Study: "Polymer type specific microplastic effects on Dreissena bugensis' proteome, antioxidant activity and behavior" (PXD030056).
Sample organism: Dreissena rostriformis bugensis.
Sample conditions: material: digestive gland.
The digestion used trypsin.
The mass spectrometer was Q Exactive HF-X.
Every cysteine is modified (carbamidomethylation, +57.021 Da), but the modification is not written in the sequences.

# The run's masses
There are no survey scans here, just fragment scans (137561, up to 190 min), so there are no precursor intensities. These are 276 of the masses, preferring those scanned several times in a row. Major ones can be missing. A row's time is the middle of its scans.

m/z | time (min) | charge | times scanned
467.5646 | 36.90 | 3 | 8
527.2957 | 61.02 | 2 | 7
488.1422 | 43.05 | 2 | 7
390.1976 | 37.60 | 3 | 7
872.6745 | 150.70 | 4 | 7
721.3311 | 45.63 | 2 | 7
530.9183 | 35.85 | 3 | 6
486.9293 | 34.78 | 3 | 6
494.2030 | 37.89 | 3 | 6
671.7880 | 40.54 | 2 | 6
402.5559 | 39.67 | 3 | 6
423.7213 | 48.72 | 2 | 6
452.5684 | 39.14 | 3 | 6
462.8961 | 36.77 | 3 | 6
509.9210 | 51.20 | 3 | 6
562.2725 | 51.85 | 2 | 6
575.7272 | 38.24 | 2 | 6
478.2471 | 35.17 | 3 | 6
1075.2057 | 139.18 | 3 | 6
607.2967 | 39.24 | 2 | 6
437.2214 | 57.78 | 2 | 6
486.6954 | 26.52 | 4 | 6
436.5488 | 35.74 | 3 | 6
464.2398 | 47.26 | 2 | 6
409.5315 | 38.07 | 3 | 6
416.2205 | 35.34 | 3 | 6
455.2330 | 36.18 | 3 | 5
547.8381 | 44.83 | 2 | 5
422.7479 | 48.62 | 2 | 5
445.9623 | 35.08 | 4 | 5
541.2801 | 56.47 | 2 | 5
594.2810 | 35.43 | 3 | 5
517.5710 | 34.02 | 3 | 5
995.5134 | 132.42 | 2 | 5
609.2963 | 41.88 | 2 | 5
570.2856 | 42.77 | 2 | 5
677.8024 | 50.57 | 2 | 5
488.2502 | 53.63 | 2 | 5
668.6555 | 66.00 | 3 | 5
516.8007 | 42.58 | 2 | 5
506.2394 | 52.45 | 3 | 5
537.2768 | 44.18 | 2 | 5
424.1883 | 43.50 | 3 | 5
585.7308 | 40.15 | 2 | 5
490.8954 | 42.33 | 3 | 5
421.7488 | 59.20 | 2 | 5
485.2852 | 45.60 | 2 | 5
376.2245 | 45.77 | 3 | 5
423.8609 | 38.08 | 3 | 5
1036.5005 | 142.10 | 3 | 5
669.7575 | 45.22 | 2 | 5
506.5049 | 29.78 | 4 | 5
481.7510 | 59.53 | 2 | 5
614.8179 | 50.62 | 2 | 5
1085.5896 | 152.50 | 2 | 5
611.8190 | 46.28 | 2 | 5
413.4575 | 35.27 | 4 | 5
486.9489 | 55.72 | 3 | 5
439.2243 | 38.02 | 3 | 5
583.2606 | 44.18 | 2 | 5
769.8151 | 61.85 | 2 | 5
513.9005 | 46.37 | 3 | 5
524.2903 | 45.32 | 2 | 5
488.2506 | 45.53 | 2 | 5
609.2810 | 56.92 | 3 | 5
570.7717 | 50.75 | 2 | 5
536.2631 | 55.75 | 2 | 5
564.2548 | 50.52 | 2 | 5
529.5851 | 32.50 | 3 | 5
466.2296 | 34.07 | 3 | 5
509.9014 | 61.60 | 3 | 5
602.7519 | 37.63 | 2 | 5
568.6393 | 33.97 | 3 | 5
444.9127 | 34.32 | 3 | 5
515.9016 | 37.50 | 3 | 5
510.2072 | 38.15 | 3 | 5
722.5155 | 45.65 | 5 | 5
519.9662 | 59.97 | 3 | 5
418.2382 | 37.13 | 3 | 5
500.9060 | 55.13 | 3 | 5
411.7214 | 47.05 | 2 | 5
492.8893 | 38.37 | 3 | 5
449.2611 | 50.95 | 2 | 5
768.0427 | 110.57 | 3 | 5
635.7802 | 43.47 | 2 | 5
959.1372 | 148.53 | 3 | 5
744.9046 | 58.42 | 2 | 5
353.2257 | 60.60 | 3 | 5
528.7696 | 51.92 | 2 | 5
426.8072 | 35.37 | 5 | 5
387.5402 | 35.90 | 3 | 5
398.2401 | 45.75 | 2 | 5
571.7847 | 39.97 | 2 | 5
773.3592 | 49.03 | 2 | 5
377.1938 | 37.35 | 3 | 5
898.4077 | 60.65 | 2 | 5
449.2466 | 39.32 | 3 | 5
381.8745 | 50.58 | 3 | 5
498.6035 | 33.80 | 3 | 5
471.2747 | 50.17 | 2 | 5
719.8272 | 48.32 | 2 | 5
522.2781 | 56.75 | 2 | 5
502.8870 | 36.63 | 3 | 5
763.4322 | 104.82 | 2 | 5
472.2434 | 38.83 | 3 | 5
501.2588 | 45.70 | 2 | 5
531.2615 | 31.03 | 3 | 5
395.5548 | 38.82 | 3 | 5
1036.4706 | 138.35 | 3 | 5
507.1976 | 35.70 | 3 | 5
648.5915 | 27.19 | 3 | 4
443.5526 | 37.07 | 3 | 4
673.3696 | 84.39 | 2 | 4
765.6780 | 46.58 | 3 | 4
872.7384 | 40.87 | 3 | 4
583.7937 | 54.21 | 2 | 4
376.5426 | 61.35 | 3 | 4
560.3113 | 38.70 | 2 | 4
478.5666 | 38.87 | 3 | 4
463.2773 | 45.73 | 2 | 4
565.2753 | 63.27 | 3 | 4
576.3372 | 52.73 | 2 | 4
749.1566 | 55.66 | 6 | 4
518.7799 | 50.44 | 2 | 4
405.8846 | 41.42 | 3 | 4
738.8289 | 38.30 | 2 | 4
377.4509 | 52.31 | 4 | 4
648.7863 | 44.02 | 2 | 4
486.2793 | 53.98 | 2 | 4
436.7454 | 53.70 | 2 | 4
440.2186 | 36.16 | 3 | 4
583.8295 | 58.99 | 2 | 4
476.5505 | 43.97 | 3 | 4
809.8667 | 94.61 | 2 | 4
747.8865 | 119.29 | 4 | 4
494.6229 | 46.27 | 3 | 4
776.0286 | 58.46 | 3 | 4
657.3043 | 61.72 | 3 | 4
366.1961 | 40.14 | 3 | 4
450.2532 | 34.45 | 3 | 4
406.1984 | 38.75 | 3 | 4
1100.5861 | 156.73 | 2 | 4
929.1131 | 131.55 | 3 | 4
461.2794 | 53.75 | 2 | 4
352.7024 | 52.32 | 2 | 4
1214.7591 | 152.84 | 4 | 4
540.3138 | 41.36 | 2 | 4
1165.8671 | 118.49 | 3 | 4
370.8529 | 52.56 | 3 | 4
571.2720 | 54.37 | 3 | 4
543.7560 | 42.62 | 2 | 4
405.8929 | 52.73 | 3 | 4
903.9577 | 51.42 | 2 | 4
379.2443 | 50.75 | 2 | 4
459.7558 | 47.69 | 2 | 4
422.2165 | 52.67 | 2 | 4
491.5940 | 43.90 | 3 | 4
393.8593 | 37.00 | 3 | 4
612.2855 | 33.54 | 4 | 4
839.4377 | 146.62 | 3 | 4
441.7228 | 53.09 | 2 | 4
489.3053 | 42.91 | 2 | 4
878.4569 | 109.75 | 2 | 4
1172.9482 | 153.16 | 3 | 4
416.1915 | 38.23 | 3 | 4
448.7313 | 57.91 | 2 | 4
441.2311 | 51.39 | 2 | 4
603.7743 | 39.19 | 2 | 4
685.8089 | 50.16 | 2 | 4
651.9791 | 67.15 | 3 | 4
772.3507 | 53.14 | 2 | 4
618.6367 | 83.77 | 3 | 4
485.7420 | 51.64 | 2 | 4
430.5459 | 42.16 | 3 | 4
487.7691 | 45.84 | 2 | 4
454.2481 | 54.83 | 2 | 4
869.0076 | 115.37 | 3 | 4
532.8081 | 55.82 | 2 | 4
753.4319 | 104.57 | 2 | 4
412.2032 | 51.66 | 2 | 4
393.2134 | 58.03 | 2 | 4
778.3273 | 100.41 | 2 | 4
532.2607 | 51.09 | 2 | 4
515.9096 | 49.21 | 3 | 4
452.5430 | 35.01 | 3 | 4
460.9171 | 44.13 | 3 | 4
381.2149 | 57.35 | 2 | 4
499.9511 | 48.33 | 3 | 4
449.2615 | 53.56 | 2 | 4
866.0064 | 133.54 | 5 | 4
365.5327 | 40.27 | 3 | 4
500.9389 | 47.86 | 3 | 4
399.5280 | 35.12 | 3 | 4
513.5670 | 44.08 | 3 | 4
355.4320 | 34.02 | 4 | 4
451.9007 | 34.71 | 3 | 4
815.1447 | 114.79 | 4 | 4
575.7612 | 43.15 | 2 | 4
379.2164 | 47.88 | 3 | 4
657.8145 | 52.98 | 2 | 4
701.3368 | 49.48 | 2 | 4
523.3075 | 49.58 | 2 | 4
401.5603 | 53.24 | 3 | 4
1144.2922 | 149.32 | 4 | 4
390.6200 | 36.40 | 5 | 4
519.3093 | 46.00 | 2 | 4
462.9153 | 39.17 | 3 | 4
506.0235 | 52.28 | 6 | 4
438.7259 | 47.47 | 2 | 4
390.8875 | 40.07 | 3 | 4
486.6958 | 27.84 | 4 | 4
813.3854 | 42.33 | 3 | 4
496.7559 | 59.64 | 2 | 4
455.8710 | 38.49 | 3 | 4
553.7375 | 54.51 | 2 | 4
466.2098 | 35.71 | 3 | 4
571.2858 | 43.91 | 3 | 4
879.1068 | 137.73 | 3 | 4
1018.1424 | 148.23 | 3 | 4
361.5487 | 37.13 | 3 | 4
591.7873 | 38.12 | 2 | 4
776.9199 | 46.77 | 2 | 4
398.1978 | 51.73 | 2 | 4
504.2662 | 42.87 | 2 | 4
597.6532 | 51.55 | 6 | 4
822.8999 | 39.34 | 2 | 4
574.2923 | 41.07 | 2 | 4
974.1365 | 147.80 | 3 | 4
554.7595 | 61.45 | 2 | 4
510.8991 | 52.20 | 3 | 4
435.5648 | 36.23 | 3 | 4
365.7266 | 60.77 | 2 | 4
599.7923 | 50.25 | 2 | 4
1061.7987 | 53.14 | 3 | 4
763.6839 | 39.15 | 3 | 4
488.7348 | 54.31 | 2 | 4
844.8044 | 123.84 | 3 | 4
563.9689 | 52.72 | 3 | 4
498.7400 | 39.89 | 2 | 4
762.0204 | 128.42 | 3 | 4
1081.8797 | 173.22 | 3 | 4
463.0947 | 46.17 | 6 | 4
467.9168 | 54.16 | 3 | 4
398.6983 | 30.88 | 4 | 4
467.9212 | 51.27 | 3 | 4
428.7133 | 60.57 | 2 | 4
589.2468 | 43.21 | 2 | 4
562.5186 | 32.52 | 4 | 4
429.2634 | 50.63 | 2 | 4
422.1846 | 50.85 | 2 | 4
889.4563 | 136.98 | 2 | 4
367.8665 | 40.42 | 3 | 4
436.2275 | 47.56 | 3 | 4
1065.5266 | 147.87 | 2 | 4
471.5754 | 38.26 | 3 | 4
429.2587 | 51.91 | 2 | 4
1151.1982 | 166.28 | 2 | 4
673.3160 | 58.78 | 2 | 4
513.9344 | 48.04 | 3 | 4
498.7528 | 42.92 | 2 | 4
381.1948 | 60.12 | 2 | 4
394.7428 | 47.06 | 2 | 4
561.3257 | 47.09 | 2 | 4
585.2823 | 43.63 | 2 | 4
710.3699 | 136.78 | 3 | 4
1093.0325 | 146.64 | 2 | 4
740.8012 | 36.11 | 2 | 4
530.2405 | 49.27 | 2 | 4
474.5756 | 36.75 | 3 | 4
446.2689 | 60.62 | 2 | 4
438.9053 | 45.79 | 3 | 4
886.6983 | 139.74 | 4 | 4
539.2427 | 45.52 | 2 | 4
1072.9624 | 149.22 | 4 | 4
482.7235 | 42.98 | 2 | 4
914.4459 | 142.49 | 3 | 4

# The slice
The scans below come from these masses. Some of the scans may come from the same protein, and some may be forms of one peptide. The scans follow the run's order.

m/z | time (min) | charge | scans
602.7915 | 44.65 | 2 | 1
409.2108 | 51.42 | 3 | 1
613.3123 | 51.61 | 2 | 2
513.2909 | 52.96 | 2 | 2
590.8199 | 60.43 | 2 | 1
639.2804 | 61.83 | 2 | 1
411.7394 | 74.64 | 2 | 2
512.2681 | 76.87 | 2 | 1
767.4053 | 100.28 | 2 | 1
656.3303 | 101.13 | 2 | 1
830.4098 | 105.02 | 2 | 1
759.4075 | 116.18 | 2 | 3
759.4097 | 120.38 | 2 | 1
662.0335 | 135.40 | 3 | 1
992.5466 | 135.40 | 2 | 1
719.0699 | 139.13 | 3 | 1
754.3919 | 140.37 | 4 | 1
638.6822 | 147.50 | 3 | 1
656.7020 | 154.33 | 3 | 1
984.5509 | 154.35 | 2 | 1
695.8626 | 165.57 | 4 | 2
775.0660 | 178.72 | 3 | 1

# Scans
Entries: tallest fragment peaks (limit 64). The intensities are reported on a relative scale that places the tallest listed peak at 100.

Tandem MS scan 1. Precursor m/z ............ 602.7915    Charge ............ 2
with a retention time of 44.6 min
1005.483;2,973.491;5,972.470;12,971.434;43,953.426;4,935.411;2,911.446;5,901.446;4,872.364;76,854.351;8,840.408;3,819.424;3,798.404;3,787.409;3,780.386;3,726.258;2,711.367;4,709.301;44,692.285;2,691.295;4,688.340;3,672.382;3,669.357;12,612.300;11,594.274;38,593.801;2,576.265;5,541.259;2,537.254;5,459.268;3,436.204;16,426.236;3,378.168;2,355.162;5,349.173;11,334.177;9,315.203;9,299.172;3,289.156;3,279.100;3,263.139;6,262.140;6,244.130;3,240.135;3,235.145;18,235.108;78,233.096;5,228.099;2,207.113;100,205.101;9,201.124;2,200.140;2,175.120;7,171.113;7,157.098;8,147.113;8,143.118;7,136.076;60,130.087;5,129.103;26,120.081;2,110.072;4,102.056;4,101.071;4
Assignment: TMANDNVANVR
Reliability: tentative
Assigned peaks:
175.12: y1
205.10: a2
233.10: b2
459.27: y4
594.27: parent-NH3(2+)
672.38: y6
787.41: y7
901.45: y8

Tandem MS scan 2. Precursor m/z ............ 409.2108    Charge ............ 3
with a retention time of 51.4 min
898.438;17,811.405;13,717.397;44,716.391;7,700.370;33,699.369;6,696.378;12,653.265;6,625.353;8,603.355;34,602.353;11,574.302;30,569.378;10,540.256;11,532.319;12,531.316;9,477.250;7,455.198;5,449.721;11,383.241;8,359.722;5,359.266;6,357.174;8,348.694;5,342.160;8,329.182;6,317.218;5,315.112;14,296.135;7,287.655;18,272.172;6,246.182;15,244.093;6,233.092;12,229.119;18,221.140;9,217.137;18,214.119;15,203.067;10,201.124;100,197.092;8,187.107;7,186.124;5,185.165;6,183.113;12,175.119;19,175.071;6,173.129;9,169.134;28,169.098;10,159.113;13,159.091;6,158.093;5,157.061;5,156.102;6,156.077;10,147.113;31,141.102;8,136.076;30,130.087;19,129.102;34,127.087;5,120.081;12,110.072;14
Assignment: DLVSDANQHVK
Reliability: firm
Assigned peaks:
110.07: H immonium
129.10: y1-H2O
130.09: y1-NH3
147.11: y1
201.12: a2
229.12: b2
246.18: y2
348.69: y6(2+)
383.24: y3
449.72: y8(2+)
540.26: b10(2+)
696.38: y6
811.41: y7
898.44: y8

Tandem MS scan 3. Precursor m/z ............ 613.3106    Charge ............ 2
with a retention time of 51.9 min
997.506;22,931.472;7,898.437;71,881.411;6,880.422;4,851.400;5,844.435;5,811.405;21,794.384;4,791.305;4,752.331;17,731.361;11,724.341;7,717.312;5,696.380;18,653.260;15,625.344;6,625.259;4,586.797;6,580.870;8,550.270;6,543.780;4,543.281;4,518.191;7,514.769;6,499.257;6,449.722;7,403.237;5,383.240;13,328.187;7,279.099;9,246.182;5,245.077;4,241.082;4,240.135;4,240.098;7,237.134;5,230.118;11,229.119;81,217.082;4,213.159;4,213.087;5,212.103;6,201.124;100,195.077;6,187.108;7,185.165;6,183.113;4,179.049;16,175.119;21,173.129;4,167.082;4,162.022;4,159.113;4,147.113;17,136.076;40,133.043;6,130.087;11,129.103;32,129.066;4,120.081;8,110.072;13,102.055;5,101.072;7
Same neutral mass as scan 2, in a different charge state and at about the same time. The peaks in common include scan 2's b2, y1, y2, y3, y6, y7, y8 and y8(2+).
Assignment: DLVSDANQHVK
Reliability: firm
Assigned peaks:
101.07: Q immonium
110.07: H immonium
129.10: y1-H2O
130.09: y1-NH3
147.11: y1
159.11: int. VS-CO
185.17: int. LV-CO
187.11: int. VS
201.12: a2
213.16: int. LV
229.12: b2
237.13: int. HV
246.18: y2
328.19: b3
383.24: y3
449.72: y8(2+)
499.26: y9(2+)
625.34: y5
696.38: y6
794.38: y7-NH3
811.41: y7
880.42: y8-H2O
881.41: y8-NH3
898.44: y8
997.51: y9

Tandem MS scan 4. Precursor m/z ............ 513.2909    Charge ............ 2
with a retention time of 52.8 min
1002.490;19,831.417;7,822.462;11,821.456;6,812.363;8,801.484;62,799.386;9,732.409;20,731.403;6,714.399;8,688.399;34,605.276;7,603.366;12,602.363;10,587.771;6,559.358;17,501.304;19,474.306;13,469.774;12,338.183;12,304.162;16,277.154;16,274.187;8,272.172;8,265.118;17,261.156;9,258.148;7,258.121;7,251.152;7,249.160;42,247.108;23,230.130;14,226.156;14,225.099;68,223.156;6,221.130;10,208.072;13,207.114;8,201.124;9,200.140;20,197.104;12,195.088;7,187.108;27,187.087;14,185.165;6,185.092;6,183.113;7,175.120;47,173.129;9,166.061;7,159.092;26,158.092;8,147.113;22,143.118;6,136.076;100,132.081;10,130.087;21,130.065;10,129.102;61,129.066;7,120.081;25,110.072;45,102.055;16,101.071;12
Assignment: SHLETLGIR
Reliability: firm
Assigned peaks:
102.06: E immonium
110.07: H immonium
158.09: y1-NH3
175.12: y1
197.10: a2
225.10: b2
338.18: b3
469.77: y8(2+)
559.36: y5
688.40: y6
801.48: y7

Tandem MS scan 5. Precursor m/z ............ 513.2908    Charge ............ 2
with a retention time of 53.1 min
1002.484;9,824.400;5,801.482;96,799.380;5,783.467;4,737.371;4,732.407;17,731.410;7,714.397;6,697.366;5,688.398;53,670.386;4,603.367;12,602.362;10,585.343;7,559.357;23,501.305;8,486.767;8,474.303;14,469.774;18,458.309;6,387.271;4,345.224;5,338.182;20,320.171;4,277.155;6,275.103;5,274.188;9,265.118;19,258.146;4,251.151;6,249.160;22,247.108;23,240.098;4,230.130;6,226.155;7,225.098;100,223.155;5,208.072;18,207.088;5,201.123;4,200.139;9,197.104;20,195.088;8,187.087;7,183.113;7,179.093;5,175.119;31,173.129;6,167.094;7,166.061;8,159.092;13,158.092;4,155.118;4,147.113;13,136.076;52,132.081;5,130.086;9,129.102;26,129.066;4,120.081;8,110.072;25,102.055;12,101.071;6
The same precursor as scan 4 and at about the same time. The peaks in common include scan 4's b2, b3, y1, y5, y6, y7 and y8(2+).
Assignment: SHLETLGIR
Reliability: firm
Assigned peaks:
102.06: E immonium
110.07: H immonium
158.09: y1-NH3
175.12: y1
197.10: a2
207.09: b2-H2O
223.16: int. HL-CO
225.10: b2
251.15: int. HL
320.17: b3-H2O
338.18: b3
345.22: y3
458.31: y4
469.77: y8(2+)
559.36: y5
670.39: y6-H2O
688.40: y6
783.47: y7-H2O
801.48: y7

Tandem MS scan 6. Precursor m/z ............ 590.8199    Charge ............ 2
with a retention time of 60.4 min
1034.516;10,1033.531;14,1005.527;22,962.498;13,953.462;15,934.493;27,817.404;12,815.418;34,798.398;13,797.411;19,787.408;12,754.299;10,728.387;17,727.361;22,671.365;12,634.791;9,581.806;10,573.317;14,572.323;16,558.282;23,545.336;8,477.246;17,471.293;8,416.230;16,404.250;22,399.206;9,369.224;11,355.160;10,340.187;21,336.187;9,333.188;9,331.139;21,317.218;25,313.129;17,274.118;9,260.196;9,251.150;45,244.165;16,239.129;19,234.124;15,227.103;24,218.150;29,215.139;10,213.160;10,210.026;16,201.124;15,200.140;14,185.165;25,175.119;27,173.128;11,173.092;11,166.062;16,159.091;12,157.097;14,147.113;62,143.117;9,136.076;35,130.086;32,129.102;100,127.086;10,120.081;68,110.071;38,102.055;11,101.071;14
Assignment: RAAAGMLGSFAK via the M+1 peak
Reliability: firm
Assigned peaks:
120.08: F immonium
129.10: y1-H2O
130.09: y1-NH3
147.11: y1
200.14: y2-H2O
201.12: y2-NH3
218.15: y2
336.19: b7(2+)
399.21: b9-H2O(2+)
558.28: b6
581.81: parent-NH3(2+)
671.37: b7
728.39: b8
797.41: b9-H2O
798.40: b9-NH3
815.42: b9
1005.53: y11-H2O
1033.53: b11

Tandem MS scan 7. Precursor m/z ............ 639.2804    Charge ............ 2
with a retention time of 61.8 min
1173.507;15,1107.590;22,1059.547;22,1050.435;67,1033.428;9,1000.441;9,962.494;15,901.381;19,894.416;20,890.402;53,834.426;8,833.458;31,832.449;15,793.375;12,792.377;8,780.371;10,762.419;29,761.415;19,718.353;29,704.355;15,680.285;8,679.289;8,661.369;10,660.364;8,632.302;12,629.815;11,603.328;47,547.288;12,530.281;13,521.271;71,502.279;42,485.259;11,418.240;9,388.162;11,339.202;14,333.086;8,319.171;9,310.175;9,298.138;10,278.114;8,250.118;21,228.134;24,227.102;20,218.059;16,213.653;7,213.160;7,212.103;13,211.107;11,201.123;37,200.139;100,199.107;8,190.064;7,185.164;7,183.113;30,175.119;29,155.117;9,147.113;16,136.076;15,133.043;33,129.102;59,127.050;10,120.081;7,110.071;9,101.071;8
Assignment: NLCGDDTPMVR
Reliability: good
Assigned peaks:
133.04: C(cam) immonium
175.12: y1
200.14: a2
211.11: b2-NH3
228.13: b2
333.09: int. CGD
388.16: b3
485.26: y4-NH3
502.28: y4
603.33: y5
718.35: y6
890.40: y8
1050.44: y9

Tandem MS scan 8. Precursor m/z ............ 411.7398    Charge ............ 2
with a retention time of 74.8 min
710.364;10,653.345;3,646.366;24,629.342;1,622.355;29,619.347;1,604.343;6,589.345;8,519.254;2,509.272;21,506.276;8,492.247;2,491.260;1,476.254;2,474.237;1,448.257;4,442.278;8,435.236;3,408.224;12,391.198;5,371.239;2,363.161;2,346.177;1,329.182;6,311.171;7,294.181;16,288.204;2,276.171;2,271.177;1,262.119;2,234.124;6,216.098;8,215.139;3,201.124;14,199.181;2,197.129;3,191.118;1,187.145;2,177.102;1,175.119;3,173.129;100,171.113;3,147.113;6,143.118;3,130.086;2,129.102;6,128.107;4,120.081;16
Assignment: SIITNFK
Reliability: firm
Assigned peaks:
120.08: F immonium
129.10: y1-H2O
130.09: y1-NH3
147.11: y1
173.13: a2
187.15: int. IT-CO
197.13: int. IT-H2O
201.12: b2
215.14: int. IT
216.10: int. TN
234.12: int. NF-CO
262.12: int. NF
276.17: y2-H2O
294.18: y2
311.17: int. ITN-H2O
329.18: int. ITN
391.20: y3-NH3
408.22: y3
476.25: int. ITNF
491.26: y4-H2O
492.25: y4-NH3
509.27: y4
604.34: y5-H2O
622.36: y5

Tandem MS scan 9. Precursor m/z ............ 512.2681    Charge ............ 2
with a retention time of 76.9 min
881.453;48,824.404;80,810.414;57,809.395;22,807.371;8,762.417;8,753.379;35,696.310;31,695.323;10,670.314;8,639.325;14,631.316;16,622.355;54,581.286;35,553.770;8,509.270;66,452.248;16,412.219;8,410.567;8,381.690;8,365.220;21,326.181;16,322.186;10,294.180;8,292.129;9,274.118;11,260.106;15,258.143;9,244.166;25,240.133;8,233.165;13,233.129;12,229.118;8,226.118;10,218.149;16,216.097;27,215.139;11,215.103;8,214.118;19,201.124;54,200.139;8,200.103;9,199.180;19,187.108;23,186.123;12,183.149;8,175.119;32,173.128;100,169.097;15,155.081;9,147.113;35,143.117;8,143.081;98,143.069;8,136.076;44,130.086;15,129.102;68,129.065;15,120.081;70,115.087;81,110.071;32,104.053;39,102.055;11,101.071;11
Assignment: AAAGMLGSFAK
Reliability: firm
Assigned peaks:
101.07: int. AG-CO
104.05: M immonium
115.09: a2
120.08: F immonium
129.07: int. AG
129.10: y1-H2O
130.09: y1-NH3
143.08: b2
147.11: y1
186.12: a3
200.10: int. AAG
200.14: y2-H2O
201.12: y2-NH3
214.12: b3
218.15: y2
240.13: int. LGS-H2O
258.14: int. LGS
260.11: int. AGM
274.12: int. GSF-H2O
292.13: int. GSF
365.22: y3
452.25: y4
509.27: y5
622.36: y6
810.41: y8
881.45: y9

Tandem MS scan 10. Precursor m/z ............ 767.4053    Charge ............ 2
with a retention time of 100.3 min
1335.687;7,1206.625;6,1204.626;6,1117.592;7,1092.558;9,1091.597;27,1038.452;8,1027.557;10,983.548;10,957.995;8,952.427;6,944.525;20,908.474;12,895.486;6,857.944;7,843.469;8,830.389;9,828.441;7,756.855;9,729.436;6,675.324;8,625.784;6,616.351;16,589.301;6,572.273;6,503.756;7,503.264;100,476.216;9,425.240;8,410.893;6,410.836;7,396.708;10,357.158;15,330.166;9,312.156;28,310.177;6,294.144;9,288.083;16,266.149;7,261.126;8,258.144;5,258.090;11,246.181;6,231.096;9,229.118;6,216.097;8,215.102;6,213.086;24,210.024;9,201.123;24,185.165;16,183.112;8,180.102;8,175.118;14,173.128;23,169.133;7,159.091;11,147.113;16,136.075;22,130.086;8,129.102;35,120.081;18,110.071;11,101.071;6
Assignment: ETVIM[+15.9949]TNILPCVK
Reliability: firm
Assigned peaks:
129.10: y1-H2O
130.09: y1-NH3
147.11: y1
213.09: b2-H2O
231.10: b2
246.18: y2
312.16: b3-H2O
330.17: b3
357.16: int. PCV
425.24: b4-H2O
476.22: int. IM[+15.9949]TN
503.26: y4
572.27: b5-H2O
616.35: y5
729.44: y6
843.47: y7
944.53: y8
1027.56: y9-CH4SO
1204.63: y10

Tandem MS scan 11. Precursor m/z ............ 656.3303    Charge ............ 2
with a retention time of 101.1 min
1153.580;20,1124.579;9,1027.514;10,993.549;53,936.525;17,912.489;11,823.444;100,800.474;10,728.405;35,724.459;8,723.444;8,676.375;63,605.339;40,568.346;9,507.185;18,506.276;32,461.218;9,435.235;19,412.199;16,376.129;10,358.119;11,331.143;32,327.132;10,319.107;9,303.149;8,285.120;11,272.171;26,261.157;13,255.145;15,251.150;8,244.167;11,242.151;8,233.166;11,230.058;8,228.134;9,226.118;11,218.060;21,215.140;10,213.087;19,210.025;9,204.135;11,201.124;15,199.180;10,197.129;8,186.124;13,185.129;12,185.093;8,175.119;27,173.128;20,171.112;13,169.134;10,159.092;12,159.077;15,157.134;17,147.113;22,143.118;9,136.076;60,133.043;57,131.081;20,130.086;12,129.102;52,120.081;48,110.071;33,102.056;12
Assignment: SACGLFAVAYPR
Reliability: firm
Assigned peaks:
120.08: F immonium
131.08: a2
133.04: C(cam) immonium
136.08: Y immonium
143.12: int. GL-CO
159.08: b2
171.11: int. GL
175.12: y1
218.06: int. CG
233.17: int. LF-CO
242.15: int. AVA
255.15: y2-NH3
261.16: int. LF
272.17: y2
319.11: b3
331.14: int. CGL
358.12: b4-H2O
376.13: b4
435.24: y3
506.28: y4
605.34: y5
676.38: y6
823.44: y7
936.53: y8
993.55: y9
1153.58: y10

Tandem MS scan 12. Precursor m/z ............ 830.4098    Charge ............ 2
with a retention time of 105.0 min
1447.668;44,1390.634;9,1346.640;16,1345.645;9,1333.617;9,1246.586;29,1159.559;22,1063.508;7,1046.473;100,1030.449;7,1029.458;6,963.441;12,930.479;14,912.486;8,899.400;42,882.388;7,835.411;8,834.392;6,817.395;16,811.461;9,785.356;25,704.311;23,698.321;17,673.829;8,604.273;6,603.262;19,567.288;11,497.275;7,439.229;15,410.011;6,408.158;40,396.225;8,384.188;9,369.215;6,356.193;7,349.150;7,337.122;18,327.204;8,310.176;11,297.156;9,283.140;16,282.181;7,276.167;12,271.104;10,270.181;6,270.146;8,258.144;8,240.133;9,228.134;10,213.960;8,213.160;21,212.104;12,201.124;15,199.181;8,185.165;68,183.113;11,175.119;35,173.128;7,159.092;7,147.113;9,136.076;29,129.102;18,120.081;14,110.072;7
Assignment: VLGGSSIFNSMQYTR
Reliability: firm
Assigned peaks:
120.08: F immonium
136.08: Y immonium
173.13: int. SI-CO
175.12: y1
183.11: int. SI-H2O
185.17: a2
201.12: int. SI
213.16: b2
228.13: int. LGG
270.18: b3
276.17: y2
327.20: b4
349.15: int. FNS
396.23: b5-H2O
439.23: y3
567.29: y4
698.32: y5
785.36: y6
882.39: y7-NH3
899.40: y7
1029.46: y8-NH3
1046.47: y8
1159.56: y9
1246.59: y10
1333.62: y11
1390.63: y12
1447.67: y13

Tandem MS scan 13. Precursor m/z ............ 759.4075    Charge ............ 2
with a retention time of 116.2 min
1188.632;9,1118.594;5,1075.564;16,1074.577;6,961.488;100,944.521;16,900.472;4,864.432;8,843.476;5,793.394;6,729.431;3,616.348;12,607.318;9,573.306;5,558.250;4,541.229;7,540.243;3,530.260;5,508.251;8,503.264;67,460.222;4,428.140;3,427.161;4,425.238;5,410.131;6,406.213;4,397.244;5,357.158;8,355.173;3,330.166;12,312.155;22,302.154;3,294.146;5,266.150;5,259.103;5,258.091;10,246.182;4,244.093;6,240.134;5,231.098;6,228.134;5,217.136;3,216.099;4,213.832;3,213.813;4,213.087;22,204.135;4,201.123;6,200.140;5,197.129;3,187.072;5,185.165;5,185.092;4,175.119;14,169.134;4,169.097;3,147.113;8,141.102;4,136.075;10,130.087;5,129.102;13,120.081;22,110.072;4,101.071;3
Compared with scan 10, the neutral mass is about 16.00 Da lighter. The peaks in common include scan 10's b3, y1, y2, y4, y5, y6, y7 and y8.
Assignment: ETVIMTNILPCVK
Reliability: firm
Assigned peaks:
129.10: y1-H2O
130.09: y1-NH3
147.11: y1
213.09: b2-H2O
231.10: b2
246.18: y2
312.16: b3-H2O
330.17: b3
357.16: int. PCV
406.21: y3
425.24: b4-H2O
460.22: int. IMTN
503.26: y4
616.35: y5
729.43: y6
843.48: y7
944.52: y8
1075.56: y9
Likely co-fragmented peptide: GEGSNLPAWVAFDR [z=2] - y1 175.12, b2 187.07, b3 244.09, y4 508.25, b6 558.25, y5 607.32, y6 793.39, y7 864.43, y8 961.49, y9 1074.58

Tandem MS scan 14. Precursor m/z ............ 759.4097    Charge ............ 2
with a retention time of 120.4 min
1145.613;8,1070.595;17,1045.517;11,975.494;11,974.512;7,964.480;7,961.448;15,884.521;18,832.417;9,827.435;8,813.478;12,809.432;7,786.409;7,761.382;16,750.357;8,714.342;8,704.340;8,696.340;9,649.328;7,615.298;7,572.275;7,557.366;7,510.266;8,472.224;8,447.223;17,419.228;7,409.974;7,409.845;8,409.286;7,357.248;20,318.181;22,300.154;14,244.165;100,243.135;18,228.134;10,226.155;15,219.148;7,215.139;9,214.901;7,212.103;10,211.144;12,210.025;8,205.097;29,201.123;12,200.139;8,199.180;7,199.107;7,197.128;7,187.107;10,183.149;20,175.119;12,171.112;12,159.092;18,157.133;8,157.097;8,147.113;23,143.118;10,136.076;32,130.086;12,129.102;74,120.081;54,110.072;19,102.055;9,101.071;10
Assignment: FGLEWAQQTVIPK via the M+1 peak
Reliability: firm
Assigned peaks:
101.07: Q immonium
102.06: E immonium
120.08: F immonium
129.10: y1-H2O
130.09: y1-NH3
147.11: y1
159.09: W immonium
205.10: b2
226.16: y2-H2O
244.17: y2
300.15: int. GLE
318.18: b3
357.25: y3
419.23: a4
447.22: b4
557.37: y5
615.30: b5-H2O
704.34: b6
813.48: y7
884.52: y8
1070.60: y9

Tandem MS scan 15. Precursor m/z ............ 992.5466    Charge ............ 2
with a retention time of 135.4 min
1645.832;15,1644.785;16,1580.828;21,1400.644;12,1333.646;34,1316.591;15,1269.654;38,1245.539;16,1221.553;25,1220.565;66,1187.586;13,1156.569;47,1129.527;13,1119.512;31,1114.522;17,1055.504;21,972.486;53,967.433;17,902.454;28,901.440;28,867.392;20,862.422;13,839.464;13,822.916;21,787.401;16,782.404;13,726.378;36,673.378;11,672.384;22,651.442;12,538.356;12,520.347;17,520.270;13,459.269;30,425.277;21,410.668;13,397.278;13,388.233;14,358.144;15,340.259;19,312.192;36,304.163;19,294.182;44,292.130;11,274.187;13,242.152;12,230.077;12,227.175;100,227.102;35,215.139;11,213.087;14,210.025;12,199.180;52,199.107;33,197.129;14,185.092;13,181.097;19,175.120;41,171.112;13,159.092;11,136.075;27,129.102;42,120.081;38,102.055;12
Assignment: LLLPTILTM[+15.9949]ANDNVANVR
Reliability: firm
Assigned peaks:
175.12: y1
199.18: a2
227.18: b2
274.19: y2
294.18: int. LPT-H2O
312.19: int. LPT
340.26: b3
388.23: y3
425.28: int. LLPT
459.27: y4
520.35: b5-H2O
538.36: b5
651.44: b6
672.38: y6
787.40: y7
822.92: y15(2+)
901.44: y8
972.49: y9
1119.51: y10
1156.57: y11-CH4SO
1220.57: y11
1269.65: y12-CH4SO
1333.65: y12
1580.83: y15-CH4SO

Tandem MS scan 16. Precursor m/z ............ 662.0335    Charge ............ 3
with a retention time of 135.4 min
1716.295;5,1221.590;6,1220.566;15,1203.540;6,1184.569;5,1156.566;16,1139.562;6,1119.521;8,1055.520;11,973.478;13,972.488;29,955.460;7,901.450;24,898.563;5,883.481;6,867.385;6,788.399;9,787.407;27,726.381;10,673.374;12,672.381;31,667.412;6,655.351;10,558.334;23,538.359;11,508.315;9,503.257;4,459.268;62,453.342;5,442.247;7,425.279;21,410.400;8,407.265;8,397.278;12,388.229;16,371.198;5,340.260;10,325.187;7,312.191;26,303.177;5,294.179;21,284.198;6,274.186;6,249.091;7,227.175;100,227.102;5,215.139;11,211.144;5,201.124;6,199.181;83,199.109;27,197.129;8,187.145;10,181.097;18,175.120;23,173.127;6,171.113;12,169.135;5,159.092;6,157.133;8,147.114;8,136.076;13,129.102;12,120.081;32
The same neutral mass as scan 15, at another charge and at about the same time. The peaks in common include scan 15's y3, y4, y6, y7, y8, y9, y10 and y11.
Assignment: LLLPTILTM[+15.9949]ANDNVANVR
Reliability: firm
Assigned peaks:
171.11: int. VA
175.12: y1
181.10: int. PT-H2O
187.15: int. TI-CO
197.13: int. TI-H2O
199.11: int. PT
199.18: a2
211.14: int. LP
215.14: int. TI
227.18: b2
249.09: int. TM[+15.9949]
274.19: y2
312.19: int. LPT
340.26: b3
371.20: y3-NH3
388.23: y3
425.28: int. LLPT
442.25: y4-NH3
459.27: y4
538.36: b5
558.33: y5
655.35: y6-NH3
672.38: y6
787.41: y7
901.45: y8
955.46: y9-NH3
972.49: y9
1055.52: y10-CH4SO
1119.52: y10
1156.57: y11-CH4SO
1203.54: y11-NH3
1220.57: y11

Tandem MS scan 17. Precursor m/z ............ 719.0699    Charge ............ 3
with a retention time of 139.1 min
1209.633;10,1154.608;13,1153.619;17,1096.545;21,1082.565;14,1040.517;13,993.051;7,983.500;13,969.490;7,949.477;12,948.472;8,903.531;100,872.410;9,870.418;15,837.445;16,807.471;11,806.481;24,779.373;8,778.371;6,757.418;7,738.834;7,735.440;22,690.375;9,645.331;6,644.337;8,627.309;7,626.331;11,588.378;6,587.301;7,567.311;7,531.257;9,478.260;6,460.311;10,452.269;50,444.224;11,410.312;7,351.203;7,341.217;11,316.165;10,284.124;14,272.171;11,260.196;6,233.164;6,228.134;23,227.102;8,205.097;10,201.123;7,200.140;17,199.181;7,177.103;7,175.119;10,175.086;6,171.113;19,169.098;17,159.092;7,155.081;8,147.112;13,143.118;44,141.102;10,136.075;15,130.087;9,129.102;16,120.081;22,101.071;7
Assignment: AVGPEITEKDLVPAFQSLLK
Reliability: firm
Assigned peaks:
101.07: Q immonium
120.08: F immonium
129.10: y1-H2O
130.09: y1-NH3
141.10: int. PA-CO
143.12: a2
147.11: y1
155.08: int. GP
169.10: int. PA
171.11: b2
200.14: a3
201.12: int. SL
227.10: int. PE
228.13: b3
260.20: y2
284.12: int. GPE
316.17: int. PAF
444.22: int. PAFQ
452.27: y8(2+)
460.31: y4
531.26: int. PAFQS
567.31: b6
588.38: y5
644.34: int. PAFQSL
735.44: y6
806.48: y7
903.53: y8
993.05: y18(2+)
1040.52: b10
1153.62: b11

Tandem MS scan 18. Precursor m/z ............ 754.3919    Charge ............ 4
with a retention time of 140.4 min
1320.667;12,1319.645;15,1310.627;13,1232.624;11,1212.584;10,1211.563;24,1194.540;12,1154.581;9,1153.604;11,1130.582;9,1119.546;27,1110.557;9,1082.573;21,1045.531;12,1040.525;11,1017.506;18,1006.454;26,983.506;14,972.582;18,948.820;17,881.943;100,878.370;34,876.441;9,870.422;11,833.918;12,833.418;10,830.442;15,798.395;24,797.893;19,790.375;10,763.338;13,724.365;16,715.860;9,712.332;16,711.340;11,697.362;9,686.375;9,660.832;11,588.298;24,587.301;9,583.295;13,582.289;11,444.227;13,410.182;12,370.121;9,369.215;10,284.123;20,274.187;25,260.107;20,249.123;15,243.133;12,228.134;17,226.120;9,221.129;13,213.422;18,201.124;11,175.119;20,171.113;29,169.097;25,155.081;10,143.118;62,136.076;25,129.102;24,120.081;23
Compared with scan 17, this peptide measures about 859.35 Da heavier. The peaks in common include scan 17's b2, b3, b10 and b11. Moved by the same mass, divided by the ion's charge: scan 17's y1 to 1006.45 (y8 here), y2 to 1119.55 (y9 here), y8(2+) to 881.94 (y15(2+) here).
Assignment: AVGPEITEKDLVPAFQSLLKDCEAEVR
Reliability: firm
Assigned peaks:
120.08: F immonium
143.12: a2
155.08: int. GP
169.10: int. PA
171.11: b2
175.12: y1
201.12: int. SL
228.13: b3
243.13: int. EI
274.19: y2
284.12: int. GPE
444.23: int. PAFQ
588.30: y15(3+)
697.36: y18(3+)
724.37: y12(2+)
763.34: y6
797.89: y13(2+)
798.40: y13(2+) 13C
833.42: y14(2+)
833.92: y14(2+) 13C
878.37: y7
881.94: y15(2+)
948.82: y25(3+)
1006.45: y8
1040.53: b10
1045.53: y18(2+)
1119.55: y9
1153.60: b11
1232.62: y10

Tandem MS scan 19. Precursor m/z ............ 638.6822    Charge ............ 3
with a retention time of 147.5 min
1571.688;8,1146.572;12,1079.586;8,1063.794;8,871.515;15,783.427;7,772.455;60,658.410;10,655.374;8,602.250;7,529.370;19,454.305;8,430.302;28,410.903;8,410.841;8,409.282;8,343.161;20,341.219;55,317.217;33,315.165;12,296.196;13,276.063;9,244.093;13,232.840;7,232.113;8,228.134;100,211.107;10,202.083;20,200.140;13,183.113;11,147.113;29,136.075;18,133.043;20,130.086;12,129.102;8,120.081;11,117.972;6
Assignment: LNIISNLDCVNEVIGIK
Reliability: firm
Assigned peaks:
129.10: y1-H2O
130.09: y1-NH3
133.04: C(cam) immonium
147.11: y1
200.14: a2
202.08: int. SN
211.11: b2-NH3
228.13: b2
244.09: int. NE
276.06: int. DC
315.17: int. ISN
317.22: y3
341.22: b3
343.16: int. NLD
430.30: y4
454.31: b4
529.37: y5
655.37: b6
658.41: y6
772.46: y7
871.52: y8
1146.57: y10

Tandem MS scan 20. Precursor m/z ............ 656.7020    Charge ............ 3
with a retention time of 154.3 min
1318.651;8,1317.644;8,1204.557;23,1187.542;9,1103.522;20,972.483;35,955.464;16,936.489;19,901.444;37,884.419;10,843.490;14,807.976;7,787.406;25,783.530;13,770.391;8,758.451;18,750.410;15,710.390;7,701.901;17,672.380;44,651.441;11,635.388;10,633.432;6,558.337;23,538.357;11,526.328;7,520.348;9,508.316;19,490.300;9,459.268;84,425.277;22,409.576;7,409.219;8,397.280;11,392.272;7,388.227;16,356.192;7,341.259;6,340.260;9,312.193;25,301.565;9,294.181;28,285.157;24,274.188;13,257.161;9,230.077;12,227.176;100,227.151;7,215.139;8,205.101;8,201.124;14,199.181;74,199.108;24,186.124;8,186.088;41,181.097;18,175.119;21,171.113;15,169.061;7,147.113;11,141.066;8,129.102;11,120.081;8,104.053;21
Compared with scan 15, this peptide measures about 15.99 Da lighter. Shared peaks include scan 15's y1, y2, y3, y4, y6, y7, y8 and y9. Moved by the same mass: that scan's y10 to 1103.52, y11 to 1204.56, y12 to 1317.64.
Assignment: LLLPTILTMANDNVANVR
Reliability: firm
Assigned peaks:
104.05: M immonium
171.11: int. VA
175.12: y1
181.10: int. PT-H2O
186.09: int. AN
199.11: int. PT
199.18: a2
215.14: int. TI
227.18: b2
230.08: int. ND
257.16: y2-NH3
274.19: y2
285.16: int. NVA
294.18: int. LPT-H2O
312.19: int. LPT
340.26: b3
388.23: y3
425.28: int. LLPT
459.27: y4
520.35: b5-H2O
538.36: b5
558.34: y5
633.43: b6-H2O
651.44: b6
672.38: y6
770.39: y7-NH3
787.41: y7
884.42: y8-NH3
901.44: y8
955.46: y9-NH3
972.48: y9
1103.52: y10
1187.54: y11-NH3
1204.56: y11
1317.64: y12
1318.65: y12 13C

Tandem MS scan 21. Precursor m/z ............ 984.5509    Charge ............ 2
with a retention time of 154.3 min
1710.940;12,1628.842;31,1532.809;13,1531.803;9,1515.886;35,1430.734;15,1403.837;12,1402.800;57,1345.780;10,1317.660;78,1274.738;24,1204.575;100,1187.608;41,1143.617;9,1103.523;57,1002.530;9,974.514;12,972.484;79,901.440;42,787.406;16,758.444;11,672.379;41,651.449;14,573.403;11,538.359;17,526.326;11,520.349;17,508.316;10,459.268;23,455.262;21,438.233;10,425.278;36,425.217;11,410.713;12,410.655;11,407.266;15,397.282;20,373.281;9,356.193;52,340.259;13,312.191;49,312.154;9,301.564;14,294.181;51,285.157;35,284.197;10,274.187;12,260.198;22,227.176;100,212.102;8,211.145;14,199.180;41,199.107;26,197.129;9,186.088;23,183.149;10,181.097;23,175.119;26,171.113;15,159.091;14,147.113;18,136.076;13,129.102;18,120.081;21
Same neutral mass as scan 20, in a different charge state and at about the same time. Shared peaks include that scan's y4, y6, y7, y8, y9, y10, y11 and y12.
Assignment: LLLPTILTMANDNVANVR
Reliability: firm
Assigned peaks:
171.11: int. VA
175.12: y1
181.10: int. PT-H2O
183.15: int. LP-CO
186.09: int. AN
199.11: int. PT
199.18: a2
211.15: int. LP
227.18: b2
274.19: y2
285.16: int. NVA
294.18: int. LPT-H2O
312.19: int. LPT
340.26: b3
425.28: int. LLPT
459.27: y4
520.35: b5-H2O
526.33: int. PTILT
538.36: b5
651.45: b6
672.38: y6
787.41: y7
901.44: y8
972.48: y9
1103.52: y10
1204.58: y11
1317.66: y12
1430.73: y13
1531.80: y14
1532.81: y14 13C
1628.84: y15

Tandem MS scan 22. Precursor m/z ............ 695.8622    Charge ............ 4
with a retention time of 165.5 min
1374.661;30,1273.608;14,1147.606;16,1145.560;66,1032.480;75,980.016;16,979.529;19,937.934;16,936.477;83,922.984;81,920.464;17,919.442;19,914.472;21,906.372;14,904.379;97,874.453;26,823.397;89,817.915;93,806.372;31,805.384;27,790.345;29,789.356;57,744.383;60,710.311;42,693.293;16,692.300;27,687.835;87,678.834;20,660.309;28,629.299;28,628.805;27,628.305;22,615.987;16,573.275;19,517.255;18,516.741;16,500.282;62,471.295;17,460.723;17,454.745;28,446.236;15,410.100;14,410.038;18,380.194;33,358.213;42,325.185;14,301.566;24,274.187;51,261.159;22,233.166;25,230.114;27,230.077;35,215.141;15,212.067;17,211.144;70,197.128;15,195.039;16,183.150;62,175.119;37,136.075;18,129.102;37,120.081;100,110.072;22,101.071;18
Assignment: DNTIEHLLPLFLTQLKDECPEVR
Reliability: firm
Assigned peaks:
101.07: Q immonium
110.07: H immonium
120.08: F immonium
175.12: y1
183.15: int. LP-CO
211.14: int. LP
212.07: b2-H2O
230.08: b2
230.11: int. TQ
233.17: int. LF-CO
261.16: int. LF
274.19: y2
358.21: int. PLF
380.19: int. IEH
471.30: int. LPLF
500.28: y4
516.74: y8(2+)
573.28: y9(2+)
628.31: y10-H2O(2+)
628.81: y10-NH3(2+)
660.31: y5
678.83: y11-H2O(2+)
687.84: y11(2+)
692.30: b6-H2O
693.29: b6-NH3
710.31: b6
744.38: y12(2+)
789.36: y6
805.38: b7-H2O
806.37: b7-NH3
817.92: y13(2+)
823.40: b7
874.45: y14(2+)
904.38: y7
914.47: y15-NH3(2+)
919.44: b8-NH3
922.98: y15(2+)
936.48: b8
979.53: y16(2+)
1032.48: y8
1145.56: y9
1273.61: y10
1374.66: y11

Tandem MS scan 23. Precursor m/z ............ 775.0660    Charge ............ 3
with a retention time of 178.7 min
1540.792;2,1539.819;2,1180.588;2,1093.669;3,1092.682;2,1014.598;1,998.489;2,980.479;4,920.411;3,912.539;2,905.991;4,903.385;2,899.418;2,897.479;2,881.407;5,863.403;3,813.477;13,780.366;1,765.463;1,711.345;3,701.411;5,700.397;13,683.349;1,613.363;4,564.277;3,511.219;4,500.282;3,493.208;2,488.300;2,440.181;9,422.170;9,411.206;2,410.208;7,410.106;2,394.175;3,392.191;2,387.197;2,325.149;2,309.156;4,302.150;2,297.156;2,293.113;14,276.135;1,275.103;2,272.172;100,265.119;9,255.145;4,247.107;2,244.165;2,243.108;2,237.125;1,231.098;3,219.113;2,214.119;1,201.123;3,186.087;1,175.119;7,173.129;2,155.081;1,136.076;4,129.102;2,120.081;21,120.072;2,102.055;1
Assignment: EYFAPPNTPGFSTVISLLDPR via the M+2 peak
Reliability: firm
Assigned peaks:
102.06: a1
120.08: F immonium
136.08: Y immonium
155.08: int. PG
173.13: int. TV-CO
175.12: y1
201.12: int. TV
219.11: int. FA
255.15: y2-NH3
265.12: a2
272.17: y2
275.10: b2-H2O
293.11: b2
302.15: int. PGF
309.16: int. PPN
387.20: y3
422.17: b3-H2O
440.18: b3
493.21: b4-H2O
500.28: y4
511.22: b4
564.28: int. PPNTPG
613.36: y5
700.40: y6
813.48: y7
897.48: y17-NH3(2+)
903.39: b8-NH3
905.99: y17(2+)
912.54: y8
920.41: b8

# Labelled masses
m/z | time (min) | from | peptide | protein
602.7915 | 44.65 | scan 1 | TMANDNVANVR (uncertain) | Phosphatase PP2A regulatory subunit A/Splicing factor 3B subunit 1-like HEAT repeat domain-containing protein (A0A9D4C1Q3), if the peptide is right
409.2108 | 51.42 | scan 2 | DLVSDANQHVK | Phosphatase PP2A regulatory subunit A/Splicing factor 3B subunit 1-like HEAT repeat domain-containing protein (A0A9D4C1Q3)
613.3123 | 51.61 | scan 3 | DLVSDANQHVK | Phosphatase PP2A regulatory subunit A/Splicing factor 3B subunit 1-like HEAT repeat domain-containing protein (A0A9D4C1Q3)
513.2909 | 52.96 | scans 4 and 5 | SHLETLGIR | Glucose-methanol-choline oxidoreductase N-terminal domain-containing protein (A0A9D4GAC5)
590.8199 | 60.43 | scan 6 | RAAAGMLGSFAK via the M+1 peak | Phosphatase PP2A regulatory subunit A/Splicing factor 3B subunit 1-like HEAT repeat domain-containing protein (A0A9D4C1Q3)
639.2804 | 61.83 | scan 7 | NLCGDDTPMVR | Phosphatase PP2A regulatory subunit A/Splicing factor 3B subunit 1-like HEAT repeat domain-containing protein (A0A9D4C1Q3)
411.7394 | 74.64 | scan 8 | SIITNFK | Uncharacterized protein (A0A9D3YVN5)
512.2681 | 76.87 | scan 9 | AAAGMLGSFAK | Phosphatase PP2A regulatory subunit A/Splicing factor 3B subunit 1-like HEAT repeat domain-containing protein (A0A9D4C1Q3)
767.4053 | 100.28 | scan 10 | ETVIM[+15.9949]TNILPCVK | Phosphatase PP2A regulatory subunit A/Splicing factor 3B subunit 1-like HEAT repeat domain-containing protein (A0A9D4C1Q3)
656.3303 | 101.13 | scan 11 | SACGLFAVAYPR | Phosphatase PP2A regulatory subunit A/Splicing factor 3B subunit 1-like HEAT repeat domain-containing protein (A0A9D4C1Q3)
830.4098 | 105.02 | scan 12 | VLGGSSIFNSMQYTR | Glucose-methanol-choline oxidoreductase N-terminal domain-containing protein (A0A9D4GAC5)
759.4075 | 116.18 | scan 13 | ETVIMTNILPCVK | Phosphatase PP2A regulatory subunit A/Splicing factor 3B subunit 1-like HEAT repeat domain-containing protein (A0A9D4C1Q3)
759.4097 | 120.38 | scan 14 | FGLEWAQQTVIPK via the M+1 peak | Phosphatase PP2A regulatory subunit A/Splicing factor 3B subunit 1-like HEAT repeat domain-containing protein (A0A9D4C1Q3)
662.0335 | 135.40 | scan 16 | LLLPTILTM[+15.9949]ANDNVANVR | Phosphatase PP2A regulatory subunit A/Splicing factor 3B subunit 1-like HEAT repeat domain-containing protein (A0A9D4C1Q3)
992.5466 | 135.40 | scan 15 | LLLPTILTM[+15.9949]ANDNVANVR | Phosphatase PP2A regulatory subunit A/Splicing factor 3B subunit 1-like HEAT repeat domain-containing protein (A0A9D4C1Q3)
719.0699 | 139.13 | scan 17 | AVGPEITEKDLVPAFQSLLK | Phosphatase PP2A regulatory subunit A/Splicing factor 3B subunit 1-like HEAT repeat domain-containing protein (A0A9D4C1Q3)
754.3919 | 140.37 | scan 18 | AVGPEITEKDLVPAFQSLLKDCEAEVR | Phosphatase PP2A regulatory subunit A/Splicing factor 3B subunit 1-like HEAT repeat domain-containing protein (A0A9D4C1Q3)
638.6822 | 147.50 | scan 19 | LNIISNLDCVNEVIGIK | Phosphatase PP2A regulatory subunit A/Splicing factor 3B subunit 1-like HEAT repeat domain-containing protein (A0A9D4C1Q3)
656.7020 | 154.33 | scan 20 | LLLPTILTMANDNVANVR | Phosphatase PP2A regulatory subunit A/Splicing factor 3B subunit 1-like HEAT repeat domain-containing protein (A0A9D4C1Q3)
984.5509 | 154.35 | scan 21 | LLLPTILTMANDNVANVR | Phosphatase PP2A regulatory subunit A/Splicing factor 3B subunit 1-like HEAT repeat domain-containing protein (A0A9D4C1Q3)
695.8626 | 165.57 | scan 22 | DNTIEHLLPLFLTQLKDECPEVR | Phosphatase PP2A regulatory subunit A/Splicing factor 3B subunit 1-like HEAT repeat domain-containing protein (A0A9D4C1Q3)
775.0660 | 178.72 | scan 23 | EYFAPPNTPGFSTVISLLDPR via the M+2 peak | Glucose-methanol-choline oxidoreductase N-terminal domain-containing protein (A0A9D4GAC5)

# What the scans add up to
- Scans 2, 3, 6, 7, 9, 10, 11, 13, 14, 15, 16, 17, 18, 19, 20, 21 and 22: 12 peptides of Phosphatase PP2A regulatory subunit A/Splicing factor 3B subunit 1-like HEAT repeat domain-containing protein (DPMN_058194, A0A9D4C1Q3, Dreissena polymorpha). These scans cover residues 188-199, 214-236, 315-341, 361-384, 401-440, 515-527 and 562-579 of its 631 residues. Scan 1 may belong here too.
- Scans 4, 5, 12 and 23: 3 peptides of Glucose-methanol-choline oxidoreductase N-terminal domain-containing protein (DPMN_140382, A0A9D4GAC5, Dreissena polymorpha). These scans cover residues 120-134, 308-316 and 415-435 of its 595 residues.